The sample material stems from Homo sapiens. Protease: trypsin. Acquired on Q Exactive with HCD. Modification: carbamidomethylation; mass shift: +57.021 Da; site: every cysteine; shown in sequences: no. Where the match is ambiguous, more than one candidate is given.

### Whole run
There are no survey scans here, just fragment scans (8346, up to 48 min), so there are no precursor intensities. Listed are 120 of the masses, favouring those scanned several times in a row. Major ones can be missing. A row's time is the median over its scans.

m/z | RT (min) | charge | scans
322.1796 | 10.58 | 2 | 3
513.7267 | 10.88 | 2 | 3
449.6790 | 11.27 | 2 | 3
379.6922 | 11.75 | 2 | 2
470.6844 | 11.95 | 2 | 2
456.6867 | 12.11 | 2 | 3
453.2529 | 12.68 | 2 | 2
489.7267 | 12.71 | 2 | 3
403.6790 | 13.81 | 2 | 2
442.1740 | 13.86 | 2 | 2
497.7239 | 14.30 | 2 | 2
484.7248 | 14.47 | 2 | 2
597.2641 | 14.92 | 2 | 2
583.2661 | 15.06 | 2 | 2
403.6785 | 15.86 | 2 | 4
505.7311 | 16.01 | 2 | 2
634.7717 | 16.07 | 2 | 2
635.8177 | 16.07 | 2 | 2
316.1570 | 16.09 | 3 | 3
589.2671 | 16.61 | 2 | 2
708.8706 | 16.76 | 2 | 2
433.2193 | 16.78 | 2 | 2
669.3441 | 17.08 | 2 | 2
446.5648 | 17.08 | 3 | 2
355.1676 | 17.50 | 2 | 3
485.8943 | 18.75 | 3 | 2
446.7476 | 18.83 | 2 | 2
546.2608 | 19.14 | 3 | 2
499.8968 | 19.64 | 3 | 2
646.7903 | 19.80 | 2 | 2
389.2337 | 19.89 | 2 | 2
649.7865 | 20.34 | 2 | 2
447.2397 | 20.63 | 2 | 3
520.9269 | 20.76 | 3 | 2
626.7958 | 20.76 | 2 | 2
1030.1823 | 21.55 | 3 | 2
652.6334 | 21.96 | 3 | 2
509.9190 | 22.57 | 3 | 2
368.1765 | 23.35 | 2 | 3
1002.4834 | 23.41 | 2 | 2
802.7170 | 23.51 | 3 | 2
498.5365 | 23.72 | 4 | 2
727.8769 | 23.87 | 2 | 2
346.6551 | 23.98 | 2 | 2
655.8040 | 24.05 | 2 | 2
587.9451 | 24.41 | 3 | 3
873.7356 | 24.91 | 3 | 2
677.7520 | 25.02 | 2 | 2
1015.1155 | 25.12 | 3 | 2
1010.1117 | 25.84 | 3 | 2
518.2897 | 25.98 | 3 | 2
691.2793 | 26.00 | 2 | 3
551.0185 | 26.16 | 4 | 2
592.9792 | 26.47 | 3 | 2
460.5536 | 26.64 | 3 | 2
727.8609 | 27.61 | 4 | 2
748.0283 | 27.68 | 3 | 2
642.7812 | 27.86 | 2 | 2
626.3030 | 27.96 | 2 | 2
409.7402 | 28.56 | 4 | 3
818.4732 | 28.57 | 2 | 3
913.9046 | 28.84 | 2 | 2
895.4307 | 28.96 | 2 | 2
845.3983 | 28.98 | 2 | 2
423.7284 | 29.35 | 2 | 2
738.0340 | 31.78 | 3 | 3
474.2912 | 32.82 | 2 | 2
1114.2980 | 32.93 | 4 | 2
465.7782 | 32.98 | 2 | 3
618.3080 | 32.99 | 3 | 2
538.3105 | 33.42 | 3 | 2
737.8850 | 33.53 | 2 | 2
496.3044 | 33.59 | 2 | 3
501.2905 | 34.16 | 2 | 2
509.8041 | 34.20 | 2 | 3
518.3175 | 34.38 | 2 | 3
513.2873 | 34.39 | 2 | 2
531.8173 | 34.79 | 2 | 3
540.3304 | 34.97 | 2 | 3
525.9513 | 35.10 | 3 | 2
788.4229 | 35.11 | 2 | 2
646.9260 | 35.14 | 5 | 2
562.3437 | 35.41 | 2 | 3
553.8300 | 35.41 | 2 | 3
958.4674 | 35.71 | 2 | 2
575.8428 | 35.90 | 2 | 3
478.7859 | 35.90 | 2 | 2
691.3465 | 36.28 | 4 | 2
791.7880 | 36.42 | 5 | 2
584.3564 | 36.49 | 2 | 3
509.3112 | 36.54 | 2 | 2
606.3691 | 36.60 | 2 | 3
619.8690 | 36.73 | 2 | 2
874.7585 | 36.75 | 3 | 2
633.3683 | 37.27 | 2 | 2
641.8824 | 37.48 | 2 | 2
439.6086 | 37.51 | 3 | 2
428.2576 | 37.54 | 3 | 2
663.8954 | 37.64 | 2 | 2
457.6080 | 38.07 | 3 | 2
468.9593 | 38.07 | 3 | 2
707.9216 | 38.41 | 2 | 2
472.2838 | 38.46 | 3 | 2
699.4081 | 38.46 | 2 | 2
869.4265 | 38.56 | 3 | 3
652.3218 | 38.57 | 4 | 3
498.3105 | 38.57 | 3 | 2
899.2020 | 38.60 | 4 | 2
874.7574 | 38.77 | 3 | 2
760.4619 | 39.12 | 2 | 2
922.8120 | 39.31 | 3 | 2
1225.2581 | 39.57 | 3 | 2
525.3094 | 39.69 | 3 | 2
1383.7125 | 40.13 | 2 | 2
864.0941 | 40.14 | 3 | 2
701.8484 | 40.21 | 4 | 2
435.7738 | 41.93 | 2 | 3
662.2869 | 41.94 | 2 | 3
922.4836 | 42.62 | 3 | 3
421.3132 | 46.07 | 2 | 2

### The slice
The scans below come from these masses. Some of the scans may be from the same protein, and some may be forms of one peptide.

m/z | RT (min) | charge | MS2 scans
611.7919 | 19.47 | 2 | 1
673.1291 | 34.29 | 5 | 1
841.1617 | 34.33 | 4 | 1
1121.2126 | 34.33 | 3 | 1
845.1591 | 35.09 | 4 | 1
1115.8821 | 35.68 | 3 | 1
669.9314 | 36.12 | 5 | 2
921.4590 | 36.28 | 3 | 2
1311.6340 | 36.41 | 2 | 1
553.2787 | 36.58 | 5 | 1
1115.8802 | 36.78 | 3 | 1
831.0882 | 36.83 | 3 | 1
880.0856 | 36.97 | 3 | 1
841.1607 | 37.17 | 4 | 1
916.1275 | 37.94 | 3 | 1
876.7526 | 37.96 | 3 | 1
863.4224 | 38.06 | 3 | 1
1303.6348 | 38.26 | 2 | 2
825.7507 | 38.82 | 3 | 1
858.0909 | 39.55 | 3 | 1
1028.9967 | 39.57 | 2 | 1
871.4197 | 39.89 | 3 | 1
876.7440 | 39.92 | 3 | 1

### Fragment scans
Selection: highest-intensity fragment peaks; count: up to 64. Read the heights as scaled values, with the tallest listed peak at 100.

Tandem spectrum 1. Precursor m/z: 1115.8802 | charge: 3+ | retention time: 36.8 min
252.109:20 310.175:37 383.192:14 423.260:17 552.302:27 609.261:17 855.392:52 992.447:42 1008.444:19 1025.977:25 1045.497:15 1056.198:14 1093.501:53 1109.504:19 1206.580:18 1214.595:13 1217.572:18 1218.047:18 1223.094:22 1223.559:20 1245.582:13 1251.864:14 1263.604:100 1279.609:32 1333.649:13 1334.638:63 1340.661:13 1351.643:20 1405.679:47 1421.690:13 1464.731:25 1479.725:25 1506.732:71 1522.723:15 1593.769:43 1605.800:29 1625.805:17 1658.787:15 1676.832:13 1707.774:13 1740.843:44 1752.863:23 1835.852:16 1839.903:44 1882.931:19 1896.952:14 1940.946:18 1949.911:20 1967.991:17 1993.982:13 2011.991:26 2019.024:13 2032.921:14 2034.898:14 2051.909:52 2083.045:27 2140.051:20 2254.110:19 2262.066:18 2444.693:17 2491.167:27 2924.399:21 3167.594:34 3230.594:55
Fragment assignments: {"310.18": "y2", "423.26": "y3", "552.30": "y4", "1093.50": "y9", "1206.58": "y10", "1263.60": "y11", "1334.64": "y12", "1405.68": "y13", "1506.73": "y14", "1605.80": "y15", "1752.86": "y16", "3230.59": "y28", "855.39": "b7", "992.45": "b8", "1351.64": "b11", "1464.73": "b12", "1593.77": "b13", "1740.84": "b14", "1839.90": "b15", "1940.95": "b16", "2011.99": "b17", "2083.05": "b18", "2140.05": "b19", "1245.58": "y11-H2O", "1333.65": "b11-H2O", "1676.83": "b14-CH4SO", "1993.98": "b17-H2O", "2019.02": "b18-CH4SO"}
Suggested sequence: DPNEKRDHM[+15.9949]VLLEFVTAAGITHGMDELYK
Certainty: 0.95
Alternative assignments: -

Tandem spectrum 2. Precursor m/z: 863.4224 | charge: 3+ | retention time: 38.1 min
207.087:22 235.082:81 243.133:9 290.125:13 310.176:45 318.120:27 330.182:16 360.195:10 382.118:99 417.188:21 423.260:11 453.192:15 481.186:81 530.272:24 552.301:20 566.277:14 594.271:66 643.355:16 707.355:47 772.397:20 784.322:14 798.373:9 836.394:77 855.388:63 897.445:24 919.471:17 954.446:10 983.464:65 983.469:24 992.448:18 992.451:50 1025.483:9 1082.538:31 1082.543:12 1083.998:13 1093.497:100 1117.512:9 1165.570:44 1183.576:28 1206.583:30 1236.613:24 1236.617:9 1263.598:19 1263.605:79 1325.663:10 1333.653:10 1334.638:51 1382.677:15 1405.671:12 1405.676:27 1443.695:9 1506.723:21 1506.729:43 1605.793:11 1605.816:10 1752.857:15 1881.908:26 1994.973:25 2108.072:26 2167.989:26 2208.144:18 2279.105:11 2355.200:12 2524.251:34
Against scan 1, the neutral mass is about 757.37 Da lighter. The peaks in common include scan 1's y9, y10, y11, y12, y13, y14, y15 and y16. Moved by the same mass: that scan's b11 to 594.27 (b5 here), b12 to 707.36 (b6 here), b13 to 836.39 (b7 here), b14 to 983.46 (b8 here), b15 to 1082.54 (b9 here).
Fragment assignments: {"310.18": "y2", "423.26": "y3", "552.30": "y4", "798.37": "y6", "855.39": "y7", "992.45": "y8", "1093.50": "y9", "1206.58": "y10", "1263.61": "y11", "1334.64": "y12", "1405.68": "y13", "1506.72": "y14", "1605.79": "y15", "1752.86": "y16", "1881.91": "y17", "1994.97": "y18", "2108.07": "y19", "235.08": "b2", "382.12": "b3", "481.19": "b4", "594.27": "b5", "707.36": "b6", "836.39": "b7", "983.46": "b8", "1082.54": "b9", "1183.58": "b10", "1325.66": "b12", "1382.68": "b13", "318.12": "b3-CH4SO", "417.19": "b4-CH4SO", "530.27": "b5-CH4SO", "643.36": "b6-CH4SO", "772.40": "b7-CH4SO", "919.47": "b8-CH4SO", "1165.57": "b10-H2O", "1236.61": "b11-H2O", "207.09": "a2", "453.19": "a4", "566.28": "a5", "243.13": "int. LE", "360.20": "int. M[+15.9949]VL"}
Suggested sequence: D[-18.0106]HM[+15.9949]VLLEFVTAAGITHGMDELYK
Certainty: 0.85
Alternative assignments: something else, 0.15

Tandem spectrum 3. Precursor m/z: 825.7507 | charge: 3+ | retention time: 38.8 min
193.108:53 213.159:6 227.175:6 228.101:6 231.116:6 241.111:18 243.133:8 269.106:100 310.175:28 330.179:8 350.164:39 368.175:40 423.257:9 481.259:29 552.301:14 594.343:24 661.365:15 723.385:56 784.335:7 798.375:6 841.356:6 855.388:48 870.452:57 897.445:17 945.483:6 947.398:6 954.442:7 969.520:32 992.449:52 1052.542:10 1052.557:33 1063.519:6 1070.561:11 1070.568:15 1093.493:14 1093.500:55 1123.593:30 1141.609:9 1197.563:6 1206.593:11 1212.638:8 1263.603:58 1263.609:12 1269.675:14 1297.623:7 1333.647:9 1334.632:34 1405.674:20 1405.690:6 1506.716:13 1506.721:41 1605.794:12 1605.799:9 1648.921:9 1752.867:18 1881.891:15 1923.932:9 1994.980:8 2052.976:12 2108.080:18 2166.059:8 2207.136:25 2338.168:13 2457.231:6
Compared with scan 1, the neutral mass is about 870.39 Da lighter. Shared peaks include scan 1's y9, y10, y11, y12, y13, y14, y15 and y16. Shifted by that mass: scan 1's b11 to 481.26 (b4 here), b12 to 594.34 (b5 here), b13 to 723.39 (b6 here), b14 to 870.45 (b7 here), b15 to 969.52 (b8 here).
Fragment assignments: {"310.18": "y2", "423.26": "y3", "552.30": "y4", "798.38": "y6", "855.39": "y7", "992.45": "y8", "1093.50": "y9", "1206.59": "y10", "1263.60": "y11", "1334.63": "y12", "1405.67": "y13", "1506.72": "y14", "1605.79": "y15", "1752.87": "y16", "1881.89": "y17", "1994.98": "y18", "2108.08": "y19", "2207.14": "y20", "2338.17": "y21", "269.11": "b2", "368.18": "b3", "481.26": "b4", "594.34": "b5", "723.39": "b6", "870.45": "b7", "969.52": "b8", "1070.57": "b9", "1141.61": "b10", "1212.64": "b11", "1269.68": "b12", "1923.93": "b18", "2052.98": "b19", "2166.06": "b20", "350.16": "b3-H2O", "1052.56": "b9-H2O", "1123.59": "b10-H2O", "241.11": "a2", "213.16": "int. VL", "227.18": "int. LL", "231.12": "int. MV", "243.13": "int. LE"}
Suggested sequence: HMVLLEFVTAAGITHGMDELYK
Certainty: 0.99
Alternative assignments: -

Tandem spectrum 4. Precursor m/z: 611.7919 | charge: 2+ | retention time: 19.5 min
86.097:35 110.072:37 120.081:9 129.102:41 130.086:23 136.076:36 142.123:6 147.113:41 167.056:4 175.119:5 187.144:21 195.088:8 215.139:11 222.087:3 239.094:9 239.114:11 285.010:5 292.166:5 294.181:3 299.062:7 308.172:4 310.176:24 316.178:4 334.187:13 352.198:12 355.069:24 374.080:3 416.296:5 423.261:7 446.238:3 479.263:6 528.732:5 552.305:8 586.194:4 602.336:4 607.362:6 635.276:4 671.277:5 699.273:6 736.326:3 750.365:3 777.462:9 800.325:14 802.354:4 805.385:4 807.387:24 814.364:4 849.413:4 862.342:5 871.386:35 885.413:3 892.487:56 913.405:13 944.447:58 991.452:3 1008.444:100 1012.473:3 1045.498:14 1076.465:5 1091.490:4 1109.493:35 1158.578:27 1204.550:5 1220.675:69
Compared with scan 1, the neutral mass is about 2123.05 Da lighter. Shared peaks include scan 1's y2, y3 and y4.
Fragment assignments: {"147.11": "y1", "310.18": "y2", "423.26": "y3", "552.31": "y4", "814.36": "y6", "871.39": "y7", "1008.44": "y8", "1109.49": "y9", "215.14": "b2", "352.20": "b3", "671.28": "b6", "800.33": "b7", "913.41": "b8", "1076.47": "b9", "129.10": "y1-H2O", "130.09": "y1-NH3", "292.17": "y2-H2O", "750.37": "y6-CH4SO", "807.39": "y7-CH4SO", "944.45": "y8-CH4SO", "1045.50": "y9-CH4SO", "1091.49": "y9-H2O", "334.19": "b3-H2O", "736.33": "b7-CH4SO", "849.41": "b8-CH4SO", "1012.47": "b9-CH4SO", "187.14": "a2", "885.41": "a8", "195.09": "int. HG", "239.11": "int. TH", "86.10": "L/I immonium", "110.07": "H immonium", "136.08": "Y immonium"}
Suggested sequence: ITHGM[+15.9949]DELYK
Certainty: 0.99
Alternative assignments: -

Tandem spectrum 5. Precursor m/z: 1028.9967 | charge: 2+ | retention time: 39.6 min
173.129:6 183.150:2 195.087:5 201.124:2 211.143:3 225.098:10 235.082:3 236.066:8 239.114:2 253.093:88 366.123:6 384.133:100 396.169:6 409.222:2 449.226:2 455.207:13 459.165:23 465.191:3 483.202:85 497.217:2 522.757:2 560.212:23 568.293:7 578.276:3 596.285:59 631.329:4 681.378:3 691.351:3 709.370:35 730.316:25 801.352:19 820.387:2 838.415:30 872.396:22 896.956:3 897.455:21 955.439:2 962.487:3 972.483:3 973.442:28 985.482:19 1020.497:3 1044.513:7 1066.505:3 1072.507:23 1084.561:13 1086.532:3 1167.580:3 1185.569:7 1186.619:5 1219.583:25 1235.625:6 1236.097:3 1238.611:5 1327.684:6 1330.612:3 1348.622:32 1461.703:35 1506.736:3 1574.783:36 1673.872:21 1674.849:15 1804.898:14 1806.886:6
Fragment assignments: {"459.17": "y4", "560.21": "y5", "730.32": "y7", "801.35": "y8", "872.40": "y9", "973.44": "y10", "1072.51": "y11", "1219.58": "y12", "1348.62": "y13", "1461.70": "y14", "1574.78": "y15", "1673.87": "y16", "1804.90": "y17", "253.09": "b2", "384.13": "b3", "483.20": "b4", "596.29": "b5", "709.37": "b6", "838.42": "b7", "985.48": "b8", "1084.56": "b9", "1327.68": "b12", "896.96": "b17++", "962.49": "b18++", "955.44": "y10-H2O", "1330.61": "y13-H2O", "235.08": "b2-H2O", "366.12": "b3-H2O", "465.19": "b4-H2O", "578.28": "b5-H2O", "691.35": "b6-H2O", "1167.58": "b10-H2O", "1238.61": "b11-H2O", "225.10": "a2", "455.21": "a4", "568.29": "a5", "681.38": "a6", "173.13": "int. VT-CO", "195.09": "int. HG", "201.12": "int. VT", "239.11": "int. TH", "409.22": "int. GITH"}
Suggested sequence: DHMVLLEFVTAAGITHGMD
Certainty: 0.99
Alternative assignments: -

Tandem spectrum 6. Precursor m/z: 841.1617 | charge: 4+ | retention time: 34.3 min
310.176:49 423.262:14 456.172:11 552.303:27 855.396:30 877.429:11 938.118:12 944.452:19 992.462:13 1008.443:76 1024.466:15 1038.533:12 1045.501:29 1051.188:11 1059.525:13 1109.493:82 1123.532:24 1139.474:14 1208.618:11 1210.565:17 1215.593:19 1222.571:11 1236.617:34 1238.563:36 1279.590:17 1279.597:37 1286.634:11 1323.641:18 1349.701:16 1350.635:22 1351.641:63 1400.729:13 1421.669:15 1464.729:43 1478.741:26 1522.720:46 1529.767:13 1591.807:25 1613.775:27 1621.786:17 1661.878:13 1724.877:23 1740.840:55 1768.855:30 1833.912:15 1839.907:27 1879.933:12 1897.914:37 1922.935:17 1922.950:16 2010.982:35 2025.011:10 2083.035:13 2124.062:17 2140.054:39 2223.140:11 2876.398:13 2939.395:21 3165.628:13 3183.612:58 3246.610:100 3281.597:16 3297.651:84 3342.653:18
Against scan 1, the neutral mass is about 16.00 Da heavier. Shared peaks include that scan's b12, b14, b15, b18, b19, y2, y3 and y4. Shifted by that mass: scan 1's y9 to 1109.49, y10 to 1222.57, y11 to 1279.60, y12 to 1350.64, y13 to 1421.67.
Fragment assignments: {"310.18": "y2", "423.26": "y3", "552.30": "y4", "1008.44": "y8", "1109.49": "y9", "1222.57": "y10", "1279.60": "y11", "1350.64": "y12", "1421.67": "y13", "1522.72": "y14", "1621.79": "y15", "1768.86": "y16", "1897.91": "y17", "2010.98": "y18", "2124.06": "y19", "2223.14": "y20", "3246.61": "y28", "456.17": "b4", "855.40": "b7", "992.46": "b8", "1238.56": "b10", "1351.64": "b11", "1464.73": "b12", "1740.84": "b14", "1839.91": "b15", "2083.04": "b18", "2140.05": "b19", "2939.40": "b26", "944.45": "y8-CH4SO", "1045.50": "y9-CH4SO", "1215.59": "y11-CH4SO", "1286.63": "y12-CH4SO", "1833.91": "y17-CH4SO", "1400.73": "b12-CH4SO", "1529.77": "b13-CH4SO", "1922.95": "b16-H2O", "1210.57": "a10", "1323.64": "a11"}
Suggested sequence: DPNEKRDHM[+15.9949]VLLEFVTAAGITHGM[+15.9949]DELYK
Certainty: 0.98
Alternative assignments: -

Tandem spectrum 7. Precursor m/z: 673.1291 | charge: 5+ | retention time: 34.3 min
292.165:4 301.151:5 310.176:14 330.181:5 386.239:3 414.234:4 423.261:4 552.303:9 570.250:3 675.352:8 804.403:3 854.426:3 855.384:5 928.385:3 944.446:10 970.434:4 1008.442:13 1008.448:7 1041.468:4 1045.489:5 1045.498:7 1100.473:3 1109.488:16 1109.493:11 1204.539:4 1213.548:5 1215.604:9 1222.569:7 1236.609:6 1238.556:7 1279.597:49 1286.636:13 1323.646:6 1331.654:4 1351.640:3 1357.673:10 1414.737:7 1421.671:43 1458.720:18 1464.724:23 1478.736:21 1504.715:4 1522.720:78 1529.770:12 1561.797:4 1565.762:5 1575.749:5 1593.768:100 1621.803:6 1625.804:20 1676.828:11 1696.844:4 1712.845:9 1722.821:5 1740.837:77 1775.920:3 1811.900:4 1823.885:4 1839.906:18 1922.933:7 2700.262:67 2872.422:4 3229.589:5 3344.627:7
The same neutral mass as scan 6, in a different charge state and at about the same time. The peaks in common include that scan's y3, y4, y8, y9, y10, y11, y13 and y14.
Fragment assignments: {"310.18": "y2", "423.26": "y3", "552.30": "y4", "1008.45": "y8", "1109.49": "y9", "1222.57": "y10", "1279.60": "y11", "1421.67": "y13", "1522.72": "y14", "570.25": "b9++", "1238.56": "b10", "1351.64": "b11", "1464.72": "b12", "1593.77": "b13", "1740.84": "b14", "1839.91": "b15", "292.17": "y2-H2O", "944.45": "y8-CH4SO", "1045.50": "y9-CH4SO", "1215.60": "y11-CH4SO", "1286.64": "y12-CH4SO", "1357.67": "y13-CH4SO", "1458.72": "y14-CH4SO", "1504.72": "y14-H2O", "3229.59": "y28-NH3", "1529.77": "b13-CH4SO", "1575.75": "b13-H2O", "1676.83": "b14-CH4SO", "1722.82": "b14-H2O", "1922.93": "b16-H2O", "1323.65": "a11", "1712.85": "a14", "1811.90": "a15", "301.15": "int. TAAG"}
Suggested sequence: DPNEKRDHM[+15.9949]VLLEFVTAAGITHGM[+15.9949]DELYK
Certainty: 0.95
Alternative assignments: -

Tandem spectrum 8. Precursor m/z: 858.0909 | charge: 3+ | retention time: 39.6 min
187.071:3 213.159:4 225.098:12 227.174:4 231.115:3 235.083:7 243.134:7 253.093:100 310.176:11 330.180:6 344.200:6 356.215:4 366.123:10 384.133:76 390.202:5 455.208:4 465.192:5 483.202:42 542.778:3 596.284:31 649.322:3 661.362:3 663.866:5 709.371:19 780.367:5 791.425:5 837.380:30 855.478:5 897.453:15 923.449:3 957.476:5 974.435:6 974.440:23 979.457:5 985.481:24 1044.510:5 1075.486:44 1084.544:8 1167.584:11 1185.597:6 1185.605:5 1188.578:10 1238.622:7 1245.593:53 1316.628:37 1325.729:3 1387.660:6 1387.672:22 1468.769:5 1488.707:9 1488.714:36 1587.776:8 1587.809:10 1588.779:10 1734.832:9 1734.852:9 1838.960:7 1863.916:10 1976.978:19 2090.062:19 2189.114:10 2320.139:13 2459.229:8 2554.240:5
Compared with scan 5, this peptide measures about 515.27 Da heavier. Shared peaks include scan 5's b2, b3, b4, b5, b6, b8 and b9. Shifted by that mass: that scan's y4 to 974.44 (y8 here), y5 to 1075.49 (y9 here), y7 to 1245.59 (y11 here), y8 to 1316.63 (y12 here), y9 to 1387.67 (y13 here).
Fragment assignments: {"310.18": "y2", "649.32": "y5", "837.38": "y7", "974.44": "y8", "1075.49": "y9", "1188.58": "y10", "1245.59": "y11", "1316.63": "y12", "1387.67": "y13", "1488.71": "y14", "1587.78": "y15", "1734.85": "y16", "1976.98": "y18", "2090.06": "y19", "2189.11": "y20", "253.09": "b2", "384.13": "b3", "483.20": "b4", "596.28": "b5", "709.37": "b6", "985.48": "b8", "1084.54": "b9", "542.78": "b9++", "1185.60": "b10", "923.45": "y17-H2O++", "235.08": "b2-H2O", "366.12": "b3-H2O", "465.19": "b4-H2O", "1167.58": "b10-H2O", "1238.62": "b11-H2O", "225.10": "a2", "455.21": "a4", "213.16": "int. VL", "227.17": "int. LL", "231.12": "int. MV", "243.13": "int. LE", "344.20": "int. MVL", "356.22": "int. LLE", "390.20": "int. LEF", "1588.78": "y15 iso1"}
Suggested sequence: DHMVLLEFVTAAGITHGMD[-18.0106]ELYK
Certainty: 0.85
Alternative assignments: something else, 0.15

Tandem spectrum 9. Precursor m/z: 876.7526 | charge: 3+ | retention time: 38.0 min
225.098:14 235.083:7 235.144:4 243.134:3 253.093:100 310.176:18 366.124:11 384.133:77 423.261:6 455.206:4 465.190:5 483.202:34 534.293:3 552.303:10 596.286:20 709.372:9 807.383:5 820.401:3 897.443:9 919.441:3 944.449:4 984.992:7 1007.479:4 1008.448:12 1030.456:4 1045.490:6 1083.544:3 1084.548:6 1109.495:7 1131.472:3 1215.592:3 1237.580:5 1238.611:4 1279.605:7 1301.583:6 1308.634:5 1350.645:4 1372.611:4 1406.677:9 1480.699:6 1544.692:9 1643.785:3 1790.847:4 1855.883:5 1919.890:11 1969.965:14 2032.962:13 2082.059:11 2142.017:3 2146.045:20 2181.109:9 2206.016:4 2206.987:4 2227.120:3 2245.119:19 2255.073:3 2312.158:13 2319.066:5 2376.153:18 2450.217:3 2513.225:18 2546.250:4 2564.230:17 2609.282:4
Fragment assignments: nothing assigned
Suggested sequence: no peptide assigned

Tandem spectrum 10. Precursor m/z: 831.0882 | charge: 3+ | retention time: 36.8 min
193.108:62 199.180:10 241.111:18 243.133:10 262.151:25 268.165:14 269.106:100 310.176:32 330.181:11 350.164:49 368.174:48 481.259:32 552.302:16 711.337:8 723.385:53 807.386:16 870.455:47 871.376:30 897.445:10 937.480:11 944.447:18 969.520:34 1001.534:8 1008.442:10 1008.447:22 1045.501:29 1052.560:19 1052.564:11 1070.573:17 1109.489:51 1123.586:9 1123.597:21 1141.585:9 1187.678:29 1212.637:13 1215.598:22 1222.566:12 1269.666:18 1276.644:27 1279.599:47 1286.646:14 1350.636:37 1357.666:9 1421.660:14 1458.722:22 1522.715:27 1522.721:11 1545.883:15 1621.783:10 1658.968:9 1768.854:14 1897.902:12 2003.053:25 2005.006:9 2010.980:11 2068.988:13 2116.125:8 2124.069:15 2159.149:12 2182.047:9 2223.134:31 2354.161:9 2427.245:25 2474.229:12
Relative to scan 3, the neutral mass is about 16.01 Da heavier. The peaks in common include scan 3's b6, b7, b8, b9, b11, b12, y2 and y4. Shifted by that mass: that scan's b19 to 2068.99, b20 to 2182.05, y8 to 1008.45, y9 to 1109.49, y11 to 1279.60.
Fragment assignments: {"310.18": "y2", "552.30": "y4", "871.38": "y7", "1008.45": "y8", "1109.49": "y9", "1222.57": "y10", "1279.60": "y11", "1350.64": "y12", "1421.66": "y13", "711.34": "y13++", "1522.72": "y14", "1621.78": "y15", "1768.85": "y16", "1897.90": "y17", "2010.98": "y18", "2124.07": "y19", "2223.13": "y20", "2354.16": "y21", "269.11": "b2", "368.17": "b3", "481.26": "b4", "723.39": "b6", "870.46": "b7", "969.52": "b8", "1070.57": "b9", "1212.64": "b11", "1269.67": "b12", "2068.99": "b19", "2182.05": "b20", "807.39": "y7-CH4SO", "944.45": "y8-CH4SO", "1215.60": "y11-CH4SO", "1357.67": "y13-CH4SO", "1458.72": "y14-CH4SO", "2159.15": "y20-CH4SO", "350.16": "b3-H2O", "1052.56": "b9-H2O", "1123.60": "b10-H2O", "241.11": "a2", "243.13": "int. LE"}
Suggested sequence: HMVLLEFVTAAGITHGM[+15.9949]DELYK
Certainty: 0.90
Alternative assignments: -

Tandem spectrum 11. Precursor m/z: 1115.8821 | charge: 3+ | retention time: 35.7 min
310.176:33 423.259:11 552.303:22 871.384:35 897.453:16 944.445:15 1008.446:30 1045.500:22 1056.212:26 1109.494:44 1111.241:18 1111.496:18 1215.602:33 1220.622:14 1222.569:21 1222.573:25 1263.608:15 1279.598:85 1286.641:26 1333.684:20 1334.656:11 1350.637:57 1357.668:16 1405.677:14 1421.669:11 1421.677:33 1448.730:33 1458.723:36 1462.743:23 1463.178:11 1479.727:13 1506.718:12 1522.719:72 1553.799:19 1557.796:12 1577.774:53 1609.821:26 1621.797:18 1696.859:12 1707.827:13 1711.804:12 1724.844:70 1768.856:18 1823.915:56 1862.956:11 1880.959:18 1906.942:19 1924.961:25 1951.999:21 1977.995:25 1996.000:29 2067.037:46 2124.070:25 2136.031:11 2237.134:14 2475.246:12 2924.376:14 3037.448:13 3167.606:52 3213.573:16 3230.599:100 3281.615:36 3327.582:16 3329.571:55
The same precursor as scan 1. A modification may sit on another residue here, which would move the fragments between the two sites. The peaks in common include scan 1's y2, y3, y4 and y28.
Fragment assignments: {"310.18": "y2", "423.26": "y3", "552.30": "y4", "871.38": "y7", "1008.45": "y8", "1109.49": "y9", "1222.57": "y10", "1279.60": "y11", "1350.64": "y12", "1421.68": "y13", "1522.72": "y14", "1621.80": "y15", "1768.86": "y16", "3230.60": "y28", "1222.57": "b10", "1448.73": "b12", "1577.77": "b13", "1724.84": "b14", "1823.92": "b15", "1924.96": "b16", "1996.00": "b17", "2067.04": "b18", "2124.07": "b19", "2237.13": "b20", "2475.25": "b22", "944.45": "y8-CH4SO", "1045.50": "y9-CH4SO", "1215.60": "y11-CH4SO", "1286.64": "y12-CH4SO", "1357.67": "y13-CH4SO", "1458.72": "y14-CH4SO", "1557.80": "y15-CH4SO", "3213.57": "y28-NH3", "1707.83": "b14-NH3", "1906.94": "b16-H2O", "1978.00": "b17-H2O", "1696.86": "a14"}
Suggested sequence: DPNEKRDHMVLLEFVTAAGITHGM[+15.9949]DELYK
Certainty: 0.99
Alternative assignments: -

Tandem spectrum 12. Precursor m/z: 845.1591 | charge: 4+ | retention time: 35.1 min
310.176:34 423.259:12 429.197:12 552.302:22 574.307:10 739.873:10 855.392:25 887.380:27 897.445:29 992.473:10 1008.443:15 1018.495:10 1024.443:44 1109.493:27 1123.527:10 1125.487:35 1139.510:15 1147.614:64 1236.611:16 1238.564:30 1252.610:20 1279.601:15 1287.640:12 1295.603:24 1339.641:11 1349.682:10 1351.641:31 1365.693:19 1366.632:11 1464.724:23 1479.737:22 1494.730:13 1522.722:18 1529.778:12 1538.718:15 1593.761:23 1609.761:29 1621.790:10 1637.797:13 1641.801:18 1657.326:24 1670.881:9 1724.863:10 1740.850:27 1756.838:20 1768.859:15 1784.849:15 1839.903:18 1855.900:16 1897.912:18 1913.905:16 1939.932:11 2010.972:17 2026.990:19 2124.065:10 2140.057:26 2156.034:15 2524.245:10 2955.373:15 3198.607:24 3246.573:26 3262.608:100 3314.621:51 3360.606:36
Compared with scan 6, this peptide measures about 15.99 Da heavier. The peaks in common include scan 6's b11, b12, b14, b15, b19, y2, y3 and y4. Shifted by that mass: that scan's b26 to 2955.37, y8 to 1024.44, y9 to 1125.49, y11 to 1295.60, y12 to 1366.63.
Fragment assignments: {"310.18": "y2", "423.26": "y3", "552.30": "y4", "887.38": "y7", "1024.44": "y8", "1125.49": "y9", "1295.60": "y11", "1366.63": "y12", "1538.72": "y14", "1637.80": "y15", "1784.85": "y16", "1913.91": "y17", "2026.99": "y18", "3262.61": "y28", "855.39": "b7", "992.47": "b8", "1139.51": "b9", "1238.56": "b10", "1351.64": "b11", "1464.72": "b12", "1593.76": "b13", "1740.85": "b14", "1839.90": "b15", "2140.06": "b19", "2955.37": "b26", "3198.61": "y28-CH4SO", "1287.64": "b11-CH4SO", "1529.78": "b13-CH4SO"}
Suggested sequence: DPNEKRDHM[+15.9949]VLLEFVTAAGITHGM[+31.9898]DELYK
Certainty: 0.85
Alternative assignments: something else, 0.15

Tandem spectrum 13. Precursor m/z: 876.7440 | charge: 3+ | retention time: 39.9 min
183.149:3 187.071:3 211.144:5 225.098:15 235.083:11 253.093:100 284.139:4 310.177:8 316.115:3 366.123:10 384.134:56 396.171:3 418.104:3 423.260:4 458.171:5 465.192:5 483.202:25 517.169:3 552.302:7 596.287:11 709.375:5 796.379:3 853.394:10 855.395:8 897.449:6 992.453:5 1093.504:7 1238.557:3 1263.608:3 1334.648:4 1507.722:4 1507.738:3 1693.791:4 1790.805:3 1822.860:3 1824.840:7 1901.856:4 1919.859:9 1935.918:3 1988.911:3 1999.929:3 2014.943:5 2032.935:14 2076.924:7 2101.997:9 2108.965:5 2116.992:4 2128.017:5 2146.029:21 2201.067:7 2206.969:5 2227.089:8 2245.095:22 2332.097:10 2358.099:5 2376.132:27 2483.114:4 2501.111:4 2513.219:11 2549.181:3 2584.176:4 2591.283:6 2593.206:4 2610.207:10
Relative to scan 8, the neutral mass is about 55.96 Da heavier. The peaks in common include scan 8's b2, b3, b4, b5, b6 and y2. Shifted by that mass: that scan's y18 to 2032.94, y19 to 2146.03, y20 to 2245.10.
Fragment assignments: {"310.18": "y2", "423.26": "y3", "552.30": "y4", "855.40": "y7", "992.45": "y8", "1093.50": "y9", "1263.61": "y11", "1334.65": "y12", "1919.86": "y17", "2032.94": "y18", "2146.03": "y19", "2245.10": "y20", "2376.13": "y21", "2513.22": "y22", "253.09": "b2", "384.13": "b3", "483.20": "b4", "596.29": "b5", "709.38": "b6", "2076.92": "b19", "1901.86": "y17-H2O", "2014.94": "y18-H2O", "2128.02": "y19-H2O", "2227.09": "y20-H2O", "2358.10": "y21-H2O", "235.08": "b2-H2O", "366.12": "b3-H2O", "465.19": "b4-H2O", "225.10": "a2"}
Suggested sequence: DHMVLLEFVTAAGITHGMDELYK with a calcium ion in place of two protons (+37.947 Da); the site is not settled
Certainty: 0.90
Alternative assignments: -

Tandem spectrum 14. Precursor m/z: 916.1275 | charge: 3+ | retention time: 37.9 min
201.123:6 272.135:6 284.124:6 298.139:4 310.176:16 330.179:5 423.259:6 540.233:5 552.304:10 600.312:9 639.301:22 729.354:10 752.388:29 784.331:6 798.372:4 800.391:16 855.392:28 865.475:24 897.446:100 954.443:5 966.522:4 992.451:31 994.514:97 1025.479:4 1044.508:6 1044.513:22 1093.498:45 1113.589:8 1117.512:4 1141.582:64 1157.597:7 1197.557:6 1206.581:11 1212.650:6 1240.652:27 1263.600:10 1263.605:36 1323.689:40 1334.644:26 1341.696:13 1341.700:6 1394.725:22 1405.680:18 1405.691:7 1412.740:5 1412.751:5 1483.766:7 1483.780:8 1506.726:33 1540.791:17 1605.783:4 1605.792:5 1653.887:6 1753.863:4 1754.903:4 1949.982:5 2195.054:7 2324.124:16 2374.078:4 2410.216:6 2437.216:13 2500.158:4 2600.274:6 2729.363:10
Relative to scan 3, the neutral mass is about 271.13 Da heavier. Recurring here: that scan's y8, y9, y10, y11, y12, y13, y14 and y15. Moved by the same mass: that scan's b2 to 540.23 (b4 here), b3 to 639.30 (b5 here), b4 to 752.39 (b6 here), b5 to 865.48 (b7 here), b6 to 994.51 (b8 here).
Fragment assignments: {"310.18": "y2", "423.26": "y3", "552.30": "y4", "798.37": "y6", "855.39": "y7", "992.45": "y8", "1093.50": "y9", "1206.58": "y10", "1263.61": "y11", "1334.64": "y12", "1405.68": "y13", "1506.73": "y14", "1605.79": "y15", "272.14": "b2", "540.23": "b4", "639.30": "b5", "752.39": "b6", "865.48": "b7", "994.51": "b8", "1141.58": "b9", "1240.65": "b10", "1341.70": "b11", "1412.74": "b12", "1483.77": "b13", "1540.79": "b14", "1653.89": "b15", "2195.05": "b20", "2324.12": "b21", "2437.22": "b22", "2600.27": "b23", "1323.69": "b11-H2O", "1394.73": "b12-H2O", "966.52": "a8", "1113.59": "a9", "1212.65": "a10", "201.12": "int. VT"}
Suggested sequence: RDHMVLLEFVTAAGITHGMDELYK
Certainty: 0.99
Alternative assignments: -

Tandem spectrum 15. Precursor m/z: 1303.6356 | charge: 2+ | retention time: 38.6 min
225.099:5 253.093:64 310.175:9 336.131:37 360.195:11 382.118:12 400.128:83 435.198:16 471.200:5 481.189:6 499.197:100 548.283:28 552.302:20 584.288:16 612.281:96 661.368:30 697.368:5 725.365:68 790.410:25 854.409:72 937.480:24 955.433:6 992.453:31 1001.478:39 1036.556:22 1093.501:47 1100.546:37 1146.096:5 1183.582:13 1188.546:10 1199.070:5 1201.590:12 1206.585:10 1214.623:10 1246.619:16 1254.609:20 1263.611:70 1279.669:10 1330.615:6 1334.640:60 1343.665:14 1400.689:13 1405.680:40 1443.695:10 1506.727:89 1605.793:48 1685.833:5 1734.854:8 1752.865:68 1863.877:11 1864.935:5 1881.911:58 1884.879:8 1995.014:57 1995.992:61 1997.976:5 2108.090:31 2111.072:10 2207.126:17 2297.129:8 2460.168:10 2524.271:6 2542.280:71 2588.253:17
Against scan 2, this peptide measures about 18.01 Da heavier. Shared peaks include that scan's y11, y12, y13, y14, y15, y16, y17 and y19. Shifted by that mass: scan 2's b2 to 253.09, b3 to 400.13, b4 to 499.20, b5 to 612.28, b6 to 725.37.
Fragment assignments: {"310.18": "y2", "552.30": "y4", "992.45": "y8", "1093.50": "y9", "1206.59": "y10", "1263.61": "y11", "1334.64": "y12", "1405.68": "y13", "1506.73": "y14", "1605.79": "y15", "1752.87": "y16", "1881.91": "y17", "2108.09": "y19", "2207.13": "y20", "253.09": "b2", "400.13": "b3", "499.20": "b4", "612.28": "b5", "725.37": "b6", "854.41": "b7", "1001.48": "b8", "1100.55": "b9", "1201.59": "b10", "1343.67": "b12", "1400.69": "b13", "2460.17": "b22", "1734.85": "y16-H2O", "1863.88": "y17-H2O", "336.13": "b3-CH4SO", "382.12": "b3-H2O", "435.20": "b4-CH4SO", "481.19": "b4-H2O", "548.28": "b5-CH4SO", "661.37": "b6-CH4SO", "790.41": "b7-CH4SO", "937.48": "b8-CH4SO", "1183.58": "b10-H2O", "1254.61": "b11-H2O", "1279.67": "b12-CH4SO", "225.10": "a2", "471.20": "a4", "584.29": "a5", "697.37": "a6", "360.20": "int. M[+15.9949]VL"}
Suggested sequence: DHM[+15.9949]VLLEFVTAAGITHGMDELYK
Certainty: 0.99
Alternative assignments: -

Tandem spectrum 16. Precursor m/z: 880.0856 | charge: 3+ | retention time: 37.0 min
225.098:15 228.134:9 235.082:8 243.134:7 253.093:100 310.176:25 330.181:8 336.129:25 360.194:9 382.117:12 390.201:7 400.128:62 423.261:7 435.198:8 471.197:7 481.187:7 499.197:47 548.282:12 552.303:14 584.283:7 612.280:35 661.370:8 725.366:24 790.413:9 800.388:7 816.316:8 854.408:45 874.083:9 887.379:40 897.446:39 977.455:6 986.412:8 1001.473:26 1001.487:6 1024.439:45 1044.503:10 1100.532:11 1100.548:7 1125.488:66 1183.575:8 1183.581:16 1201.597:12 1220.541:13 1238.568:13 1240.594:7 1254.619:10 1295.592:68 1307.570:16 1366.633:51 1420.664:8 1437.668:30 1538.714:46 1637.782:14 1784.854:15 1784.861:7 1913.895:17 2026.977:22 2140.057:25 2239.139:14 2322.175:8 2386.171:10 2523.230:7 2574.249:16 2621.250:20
Relative to scan 15, this peptide measures about 31.98 Da heavier. Recurring here: scan 15's b5, b6, b7, b8, b9, b10, y2 and y4. Moved by the same mass: that scan's y8 to 1024.44, y9 to 1125.49, y10 to 1238.57, y11 to 1295.59, y12 to 1366.63.
Fragment assignments: {"310.18": "y2", "423.26": "y3", "552.30": "y4", "887.38": "y7", "1024.44": "y8", "1125.49": "y9", "1238.57": "y10", "1295.59": "y11", "1366.63": "y12", "1437.67": "y13", "1538.71": "y14", "1637.78": "y15", "1784.85": "y16", "1913.90": "y17", "2026.98": "y18", "2140.06": "y19", "2239.14": "y20", "2386.17": "y21", "2523.23": "y22", "253.09": "b2", "400.13": "b3", "499.20": "b4", "612.28": "b5", "725.37": "b6", "854.41": "b7", "1001.47": "b8", "1100.55": "b9", "1201.60": "b10", "2322.18": "y21-CH4SO", "235.08": "b2-H2O", "336.13": "b3-CH4SO", "382.12": "b3-H2O", "435.20": "b4-CH4SO", "481.19": "b4-H2O", "548.28": "b5-CH4SO", "661.37": "b6-CH4SO", "790.41": "b7-CH4SO", "1183.58": "b10-H2O", "1254.62": "b11-H2O", "977.46": "b18-H2O++", "225.10": "a2", "584.28": "a5", "874.08": "parent-H2O+++", "243.13": "int. LE", "360.19": "int. M[+15.9949]VL", "390.20": "int. LEF"}
Suggested sequence: DHM[+15.9949]VLLEFVTAAGITHGM[+31.9898]DELYK
Certainty: 0.85
Alternative assignments: something else, 0.15

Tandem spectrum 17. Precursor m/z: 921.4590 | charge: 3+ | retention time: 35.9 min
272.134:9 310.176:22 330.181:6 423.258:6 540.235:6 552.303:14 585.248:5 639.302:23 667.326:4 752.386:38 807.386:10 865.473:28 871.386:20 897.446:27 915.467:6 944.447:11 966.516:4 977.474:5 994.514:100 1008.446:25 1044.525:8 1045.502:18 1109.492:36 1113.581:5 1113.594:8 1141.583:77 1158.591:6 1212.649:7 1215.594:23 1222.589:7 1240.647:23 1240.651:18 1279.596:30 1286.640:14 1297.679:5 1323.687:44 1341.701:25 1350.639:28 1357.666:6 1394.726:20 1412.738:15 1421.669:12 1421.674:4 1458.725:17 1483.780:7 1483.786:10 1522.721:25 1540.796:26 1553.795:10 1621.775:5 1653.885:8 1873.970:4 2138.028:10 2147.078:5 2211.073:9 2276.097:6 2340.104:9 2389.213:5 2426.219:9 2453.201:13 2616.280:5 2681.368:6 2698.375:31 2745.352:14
Against scan 14, the neutral mass is about 15.99 Da heavier. Recurring here: that scan's b11, b12, b13, b14, b15, y2, y3 and y4. Moved by the same mass: that scan's b20 to 2211.07, b21 to 2340.10, b22 to 2453.20, b23 to 2616.28, y7 to 871.39.
Fragment assignments: {"310.18": "y2", "423.26": "y3", "552.30": "y4", "667.33": "y5", "871.39": "y7", "1008.45": "y8", "1109.49": "y9", "1222.59": "y10", "1279.60": "y11", "1350.64": "y12", "1421.67": "y13", "1522.72": "y14", "1621.78": "y15", "272.13": "b2", "540.24": "b4", "639.30": "b5", "752.39": "b6", "865.47": "b7", "994.51": "b8", "1141.58": "b9", "1240.65": "b10", "1341.70": "b11", "1412.74": "b12", "1483.78": "b13", "1540.80": "b14", "1653.89": "b15", "2211.07": "b20", "2340.10": "b21", "2453.20": "b22", "2616.28": "b23", "807.39": "y7-CH4SO", "944.45": "y8-CH4SO", "1045.50": "y9-CH4SO", "1215.59": "y11-CH4SO", "1286.64": "y12-CH4SO", "1357.67": "y13-CH4SO", "1458.73": "y14-CH4SO", "1323.69": "b11-H2O", "1394.73": "b12-H2O", "1873.97": "b17-H2O", "2147.08": "b20-CH4SO", "966.52": "a8", "1113.59": "a9", "1212.65": "a10"}
Suggested sequence: RDHMVLLEFVTAAGITHGM[+15.9949]DELYK
Certainty: 0.99
Alternative assignments: -

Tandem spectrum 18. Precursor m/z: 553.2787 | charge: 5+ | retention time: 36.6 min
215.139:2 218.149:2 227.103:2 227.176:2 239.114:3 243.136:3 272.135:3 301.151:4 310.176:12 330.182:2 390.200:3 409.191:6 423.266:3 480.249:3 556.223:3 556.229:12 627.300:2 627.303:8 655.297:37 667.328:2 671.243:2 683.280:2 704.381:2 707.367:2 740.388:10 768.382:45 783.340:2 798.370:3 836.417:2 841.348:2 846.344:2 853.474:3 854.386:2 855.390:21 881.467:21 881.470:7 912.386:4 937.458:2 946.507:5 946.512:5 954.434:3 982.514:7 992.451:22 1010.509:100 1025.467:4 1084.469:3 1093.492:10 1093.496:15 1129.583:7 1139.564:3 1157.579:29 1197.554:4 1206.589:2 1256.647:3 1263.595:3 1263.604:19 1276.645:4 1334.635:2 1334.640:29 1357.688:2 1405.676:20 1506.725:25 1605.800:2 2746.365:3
The same neutral mass as scan 17, at another charge. A modification may sit on another residue here, which would move the fragments between the two sites. The peaks in common include scan 17's b2, y2 and y5.
Fragment assignments: {"310.18": "y2", "667.33": "y5", "798.37": "y6", "855.39": "y7", "992.45": "y8", "1093.50": "y9", "1206.59": "y10", "1263.60": "y11", "1334.64": "y12", "1405.68": "y13", "1506.73": "y14", "1605.80": "y15", "272.14": "b2", "409.19": "b3", "556.23": "b4", "655.30": "b5", "768.38": "b6", "881.47": "b7", "1010.51": "b8", "1157.58": "b9", "1256.65": "b10", "1357.69": "b11", "704.38": "b6-CH4SO", "946.51": "b8-CH4SO", "1139.56": "b9-H2O", "627.30": "a5", "740.39": "a6", "853.47": "a7", "982.51": "a8", "1129.58": "a9", "215.14": "int. IT", "227.18": "int. LL", "239.11": "int. TH", "243.14": "int. LE", "301.15": "int. TAAG", "390.20": "int. LEF"}
Suggested sequence: RDHM[+15.9949]VLLEFVTAAGITHGMDELYK
Certainty: 0.99
Alternative assignments: -

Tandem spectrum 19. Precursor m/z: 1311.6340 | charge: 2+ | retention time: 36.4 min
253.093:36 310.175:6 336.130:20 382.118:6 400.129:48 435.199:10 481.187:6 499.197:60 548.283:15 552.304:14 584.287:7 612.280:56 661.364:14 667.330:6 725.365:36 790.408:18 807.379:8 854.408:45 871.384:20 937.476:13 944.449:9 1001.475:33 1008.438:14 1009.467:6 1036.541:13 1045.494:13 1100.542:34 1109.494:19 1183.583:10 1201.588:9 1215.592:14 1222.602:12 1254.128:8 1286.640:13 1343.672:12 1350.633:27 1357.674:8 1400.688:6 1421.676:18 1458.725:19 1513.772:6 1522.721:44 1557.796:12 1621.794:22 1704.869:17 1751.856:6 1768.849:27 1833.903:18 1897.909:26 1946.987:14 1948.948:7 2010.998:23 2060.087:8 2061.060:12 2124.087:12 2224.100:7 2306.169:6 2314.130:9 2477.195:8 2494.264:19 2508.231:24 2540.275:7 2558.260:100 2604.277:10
Compared with scan 15, the neutral mass is about 16.00 Da heavier. Recurring here: that scan's b7, b8, b9, b10, b12, b13, y2 and y4. Shifted by that mass: scan 15's y8 to 1008.44, y9 to 1109.49, y12 to 1350.63, y13 to 1421.68, y14 to 1522.72.
Fragment assignments: {"310.18": "y2", "552.30": "y4", "667.33": "y5", "871.38": "y7", "1008.44": "y8", "1109.49": "y9", "1350.63": "y12", "1421.68": "y13", "1522.72": "y14", "1621.79": "y15", "1768.85": "y16", "1897.91": "y17", "2011.00": "y18", "2124.09": "y19", "1254.13": "y22++", "253.09": "b2", "400.13": "b3", "499.20": "b4", "612.28": "b5", "725.37": "b6", "854.41": "b7", "1001.48": "b8", "1100.54": "b9", "1201.59": "b10", "1343.67": "b12", "1400.69": "b13", "1513.77": "b14", "1751.86": "b16", "944.45": "y8-CH4SO", "1045.49": "y9-CH4SO", "1215.59": "y11-CH4SO", "1286.64": "y12-CH4SO", "1357.67": "y13-CH4SO", "1458.73": "y14-CH4SO", "1557.80": "y15-CH4SO", "1704.87": "y16-CH4SO", "1833.90": "y17-CH4SO", "1946.99": "y18-CH4SO", "2306.17": "y21-CH4SO", "336.13": "b3-CH4SO", "382.12": "b3-H2O", "435.20": "b4-CH4SO", "481.19": "b4-H2O", "548.28": "b5-CH4SO", "661.36": "b6-CH4SO", "790.41": "b7-CH4SO", "937.48": "b8-CH4SO", "1036.54": "b9-CH4SO", "1183.58": "b10-H2O", "584.29": "a5"}
Suggested sequence: DHM[+15.9949]VLLEFVTAAGITHGM[+15.9949]DELYK
Certainty: 0.99
Alternative assignments: -

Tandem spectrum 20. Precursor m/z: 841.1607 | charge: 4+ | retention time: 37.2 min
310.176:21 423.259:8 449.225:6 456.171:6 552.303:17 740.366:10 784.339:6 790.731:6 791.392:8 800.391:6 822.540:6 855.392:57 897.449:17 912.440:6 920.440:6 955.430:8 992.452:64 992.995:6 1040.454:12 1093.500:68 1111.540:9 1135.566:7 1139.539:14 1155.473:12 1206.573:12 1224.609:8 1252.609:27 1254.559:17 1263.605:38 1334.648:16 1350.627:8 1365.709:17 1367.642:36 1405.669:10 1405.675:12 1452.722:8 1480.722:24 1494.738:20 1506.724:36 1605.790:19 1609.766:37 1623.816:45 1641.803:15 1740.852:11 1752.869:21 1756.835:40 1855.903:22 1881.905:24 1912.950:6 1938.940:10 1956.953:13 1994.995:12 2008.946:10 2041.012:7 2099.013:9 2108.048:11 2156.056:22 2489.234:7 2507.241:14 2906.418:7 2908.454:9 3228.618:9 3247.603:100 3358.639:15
The same precursor as scan 6, but 3 min later. A modification may sit on another residue here, which would move the fragments between the two sites. The peaks in common include that scan's b4, b7, y2, y3 and y4.
Fragment assignments: {"310.18": "y2", "423.26": "y3", "552.30": "y4", "992.45": "y8", "1093.50": "y9", "1206.57": "y10", "1263.61": "y11", "1334.65": "y12", "1405.68": "y13", "1506.72": "y14", "1605.79": "y15", "1752.87": "y16", "1881.91": "y17", "1995.00": "y18", "2108.05": "y19", "2906.42": "y25", "1623.82": "y28++", "456.17": "b4", "740.37": "b6", "855.39": "b7", "1155.47": "b9", "1254.56": "b10", "1367.64": "b11", "1480.72": "b12", "1609.77": "b13", "1756.84": "b14", "1855.90": "b15", "1956.95": "b16", "2099.01": "b18", "2156.06": "b19", "790.73": "b21+++", "2507.24": "b22", "1405.67": "b25++", "3228.62": "y28-H2O", "1350.63": "b11-NH3", "1938.94": "b16-H2O", "2489.23": "b22-H2O", "1452.72": "a12"}
Suggested sequence: DPNEKRDH[+15.9949]M[+15.9949]VLLEFVTAAGITHGMDELYK
Certainty: 0.95
Alternative assignments: DP[+15.9949]NEKRDHM[+15.9949]VLLEFVTAAGITHGMDELYK, 0.05
Same sequence; the site is what is uncertain.

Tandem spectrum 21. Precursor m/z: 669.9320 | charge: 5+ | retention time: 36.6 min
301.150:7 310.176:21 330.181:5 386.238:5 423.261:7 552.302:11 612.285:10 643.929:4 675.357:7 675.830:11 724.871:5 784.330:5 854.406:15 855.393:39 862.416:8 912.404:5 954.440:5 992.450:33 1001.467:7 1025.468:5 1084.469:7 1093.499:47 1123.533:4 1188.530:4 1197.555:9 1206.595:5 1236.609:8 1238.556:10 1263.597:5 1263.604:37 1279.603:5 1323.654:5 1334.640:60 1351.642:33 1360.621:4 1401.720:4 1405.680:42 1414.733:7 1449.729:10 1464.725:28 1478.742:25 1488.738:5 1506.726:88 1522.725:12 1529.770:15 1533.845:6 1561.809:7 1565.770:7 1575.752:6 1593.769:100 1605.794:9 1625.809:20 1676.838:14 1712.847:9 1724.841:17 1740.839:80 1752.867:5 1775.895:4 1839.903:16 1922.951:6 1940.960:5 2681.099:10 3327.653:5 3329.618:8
Same neutral mass as scan 11, at another charge. A modification may sit on another residue here, which would move the fragments between the two sites. Shared peaks include scan 11's y2, y3 and y4.
Fragment assignments: {"310.18": "y2", "423.26": "y3", "552.30": "y4", "1093.50": "y9", "1263.60": "y11", "1334.64": "y12", "1405.68": "y13", "1506.73": "y14", "1605.79": "y15", "1752.87": "y16", "855.39": "b7", "992.45": "b8", "1238.56": "b10", "1351.64": "b11", "1464.73": "b12", "1593.77": "b13", "1740.84": "b14", "1839.90": "b15", "1940.96": "b16", "1529.77": "b13-CH4SO", "1575.75": "b13-H2O", "1676.84": "b14-CH4SO", "862.42": "b14-NH3++", "1922.95": "b16-H2O", "1323.65": "a11", "1565.77": "a13", "1712.85": "a14", "301.15": "int. TAAG"}
Suggested sequence: DPNEKRDHM[+15.9949]VLLEFVTAAGITHGMDELYK
Certainty: 0.98
Alternative assignments: -

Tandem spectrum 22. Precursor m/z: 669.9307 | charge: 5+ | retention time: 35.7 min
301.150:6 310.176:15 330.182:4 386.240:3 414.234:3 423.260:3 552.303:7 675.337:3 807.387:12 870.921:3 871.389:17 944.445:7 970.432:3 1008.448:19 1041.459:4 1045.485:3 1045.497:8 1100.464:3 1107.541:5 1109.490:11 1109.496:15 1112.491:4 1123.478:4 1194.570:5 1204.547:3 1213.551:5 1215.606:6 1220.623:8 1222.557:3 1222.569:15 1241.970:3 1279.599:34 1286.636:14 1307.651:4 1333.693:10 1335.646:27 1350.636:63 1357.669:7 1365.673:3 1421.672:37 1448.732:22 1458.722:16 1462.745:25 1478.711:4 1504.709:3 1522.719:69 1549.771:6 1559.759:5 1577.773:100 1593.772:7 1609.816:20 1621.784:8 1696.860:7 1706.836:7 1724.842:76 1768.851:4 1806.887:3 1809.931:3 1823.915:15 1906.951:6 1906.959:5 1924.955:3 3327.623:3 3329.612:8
Same neutral mass as scan 1, at another charge. A modification may sit on another residue here, which would move the fragments between the two sites. Recurring here: that scan's y2, y3 and y4.
Fragment assignments: {"310.18": "y2", "423.26": "y3", "552.30": "y4", "871.39": "y7", "1008.45": "y8", "1109.49": "y9", "1279.60": "y11", "1350.64": "y12", "1421.67": "y13", "1522.72": "y14", "1621.78": "y15", "1768.85": "y16", "1222.57": "b10", "1335.65": "b11", "1448.73": "b12", "1577.77": "b13", "1724.84": "b14", "1823.92": "b15", "1924.96": "b16", "807.39": "y7-CH4SO", "944.45": "y8-CH4SO", "1045.50": "y9-CH4SO", "1215.61": "y11-CH4SO", "1286.64": "y12-CH4SO", "1357.67": "y13-CH4SO", "1458.72": "y14-CH4SO", "1504.71": "y14-H2O", "1204.55": "b10-H2O", "1559.76": "b13-H2O", "1706.84": "b14-H2O", "1806.89": "b15-NH3", "1906.95": "b16-H2O", "1194.57": "a10", "1307.65": "a11", "1549.77": "a13", "301.15": "int. TAAG"}
Suggested sequence: DPNEKRDHMVLLEFVTAAGITHGM[+15.9949]DELYK
Certainty: 0.99
Alternative assignments: -

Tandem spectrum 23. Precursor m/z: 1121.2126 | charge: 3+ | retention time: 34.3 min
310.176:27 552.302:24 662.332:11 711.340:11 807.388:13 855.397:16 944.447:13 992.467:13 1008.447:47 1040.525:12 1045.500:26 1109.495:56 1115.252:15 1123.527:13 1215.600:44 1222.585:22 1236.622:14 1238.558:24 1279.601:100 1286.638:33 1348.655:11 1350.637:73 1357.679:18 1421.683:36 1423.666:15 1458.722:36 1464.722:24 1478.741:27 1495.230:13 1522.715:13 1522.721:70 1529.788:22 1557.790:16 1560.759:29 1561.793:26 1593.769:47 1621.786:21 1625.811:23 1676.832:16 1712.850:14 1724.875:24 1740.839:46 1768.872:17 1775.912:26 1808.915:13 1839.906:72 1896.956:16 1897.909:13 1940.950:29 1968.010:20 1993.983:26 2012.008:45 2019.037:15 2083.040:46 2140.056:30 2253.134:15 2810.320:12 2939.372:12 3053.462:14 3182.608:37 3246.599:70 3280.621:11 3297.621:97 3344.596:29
Same neutral mass as scan 6, at another charge and at about the same time. Recurring here: scan 6's y11, y12, y13, y14, y15, y16, y17 and y28.
Fragment assignments: {"310.18": "y2", "552.30": "y4", "1008.45": "y8", "1109.50": "y9", "1222.59": "y10", "1279.60": "y11", "1350.64": "y12", "1421.68": "y13", "711.34": "y13++", "1522.72": "y14", "1621.79": "y15", "1768.87": "y16", "1897.91": "y17", "3246.60": "y28", "855.40": "b7", "992.47": "b8", "1238.56": "b10", "1464.72": "b12", "1593.77": "b13", "1740.84": "b14", "1839.91": "b15", "1940.95": "b16", "2012.01": "b17", "2083.04": "b18", "2140.06": "b19", "2253.13": "b20", "2810.32": "b25", "2939.37": "b26", "807.39": "y7-CH4SO", "944.45": "y8-CH4SO", "1045.50": "y9-CH4SO", "1215.60": "y11-CH4SO", "1286.64": "y12-CH4SO", "1357.68": "y13-CH4SO", "1458.72": "y14-CH4SO", "1557.79": "y15-CH4SO", "3182.61": "y28-CH4SO", "1676.83": "b14-CH4SO", "1775.91": "b15-CH4SO", "1993.98": "b17-H2O", "2019.04": "b18-CH4SO", "1712.85": "a14"}
Suggested sequence: DPNEKRDHM[+15.9949]VLLEFVTAAGITHGM[+15.9949]DELYK
Certainty: 0.98
Alternative assignments: -

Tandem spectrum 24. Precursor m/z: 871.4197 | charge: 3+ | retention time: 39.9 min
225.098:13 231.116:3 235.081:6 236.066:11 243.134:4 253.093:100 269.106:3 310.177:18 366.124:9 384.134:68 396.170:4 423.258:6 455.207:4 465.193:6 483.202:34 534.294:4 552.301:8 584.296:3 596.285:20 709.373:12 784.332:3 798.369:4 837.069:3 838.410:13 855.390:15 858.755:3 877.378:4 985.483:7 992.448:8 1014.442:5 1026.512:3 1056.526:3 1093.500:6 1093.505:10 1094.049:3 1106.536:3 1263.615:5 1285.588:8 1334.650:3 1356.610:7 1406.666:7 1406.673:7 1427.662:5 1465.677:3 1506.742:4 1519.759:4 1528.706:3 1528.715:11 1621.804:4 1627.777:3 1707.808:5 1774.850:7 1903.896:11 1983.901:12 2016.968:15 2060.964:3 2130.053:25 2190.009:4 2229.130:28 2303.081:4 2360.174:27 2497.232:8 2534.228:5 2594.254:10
Fragment assignments: nothing assigned
Suggested sequence: no peptide assigned

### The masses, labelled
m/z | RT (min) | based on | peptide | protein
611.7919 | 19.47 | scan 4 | ITHGM[+15.9949]DELYK | GFP
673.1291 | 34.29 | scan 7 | DPNEKRDHM[+15.9949]VLLEFVTAAGITHGM[+15.9949]DELYK | GFP
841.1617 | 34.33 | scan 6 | DPNEKRDHM[+15.9949]VLLEFVTAAGITHGM[+15.9949]DELYK | GFP
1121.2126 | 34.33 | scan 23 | DPNEKRDHM[+15.9949]VLLEFVTAAGITHGM[+15.9949]DELYK | GFP
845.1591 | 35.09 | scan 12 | DPNEKRDHM[+15.9949]VLLEFVTAAGITHGM[+31.9898]DELYK | GFP
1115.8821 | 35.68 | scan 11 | DPNEKRDHMVLLEFVTAAGITHGM[+15.9949]DELYK | GFP
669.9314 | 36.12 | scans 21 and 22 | DPNEKRDHMVLLEFVTAAGITHGM[+15.9949]DELYK | GFP
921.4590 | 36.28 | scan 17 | RDHMVLLEFVTAAGITHGM[+15.9949]DELYK | GFP
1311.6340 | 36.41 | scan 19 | DHM[+15.9949]VLLEFVTAAGITHGM[+15.9949]DELYK | GFP
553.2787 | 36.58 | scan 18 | RDHM[+15.9949]VLLEFVTAAGITHGMDELYK | GFP
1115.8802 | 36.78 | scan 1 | DPNEKRDHM[+15.9949]VLLEFVTAAGITHGMDELYK | GFP
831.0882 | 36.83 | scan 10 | HMVLLEFVTAAGITHGM[+15.9949]DELYK | GFP
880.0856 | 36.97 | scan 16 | DHM[+15.9949]VLLEFVTAAGITHGM[+31.9898]DELYK | GFP
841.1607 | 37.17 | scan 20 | DPNEKRDH[+15.9949]M[+15.9949]VLLEFVTAAGITHGMDELYK (site uncertain) | GFP
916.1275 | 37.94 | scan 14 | RDHMVLLEFVTAAGITHGMDELYK | GFP
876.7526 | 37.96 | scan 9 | not assigned | -
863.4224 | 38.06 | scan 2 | D[-18.0106]HM[+15.9949]VLLEFVTAAGITHGMDELYK | GFP
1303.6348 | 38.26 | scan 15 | DHM[+15.9949]VLLEFVTAAGITHGMDELYK | GFP
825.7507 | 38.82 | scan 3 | HMVLLEFVTAAGITHGMDELYK | GFP
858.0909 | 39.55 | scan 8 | DHMVLLEFVTAAGITHGMD[-18.0106]ELYK | GFP
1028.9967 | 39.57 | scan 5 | DHMVLLEFVTAAGITHGMD | GFP
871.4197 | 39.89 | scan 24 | not assigned | -
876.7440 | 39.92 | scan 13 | DHMVLLEFVTAAGITHGMDELYK + a calcium ion in place of two protons (+37.947 Da) (site open) | GFP

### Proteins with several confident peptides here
- Scans 1, 2, 3, 4, 5, 6, 7, 8, 10, 11, 12, 13, 14, 15, 16, 17, 18, 19, 20, 21, 22 and 23: 6 peptides of Green fluorescent protein (GFP, P42212, Aequorea victoria). These scans cover residues 210-238 of its 238 residues.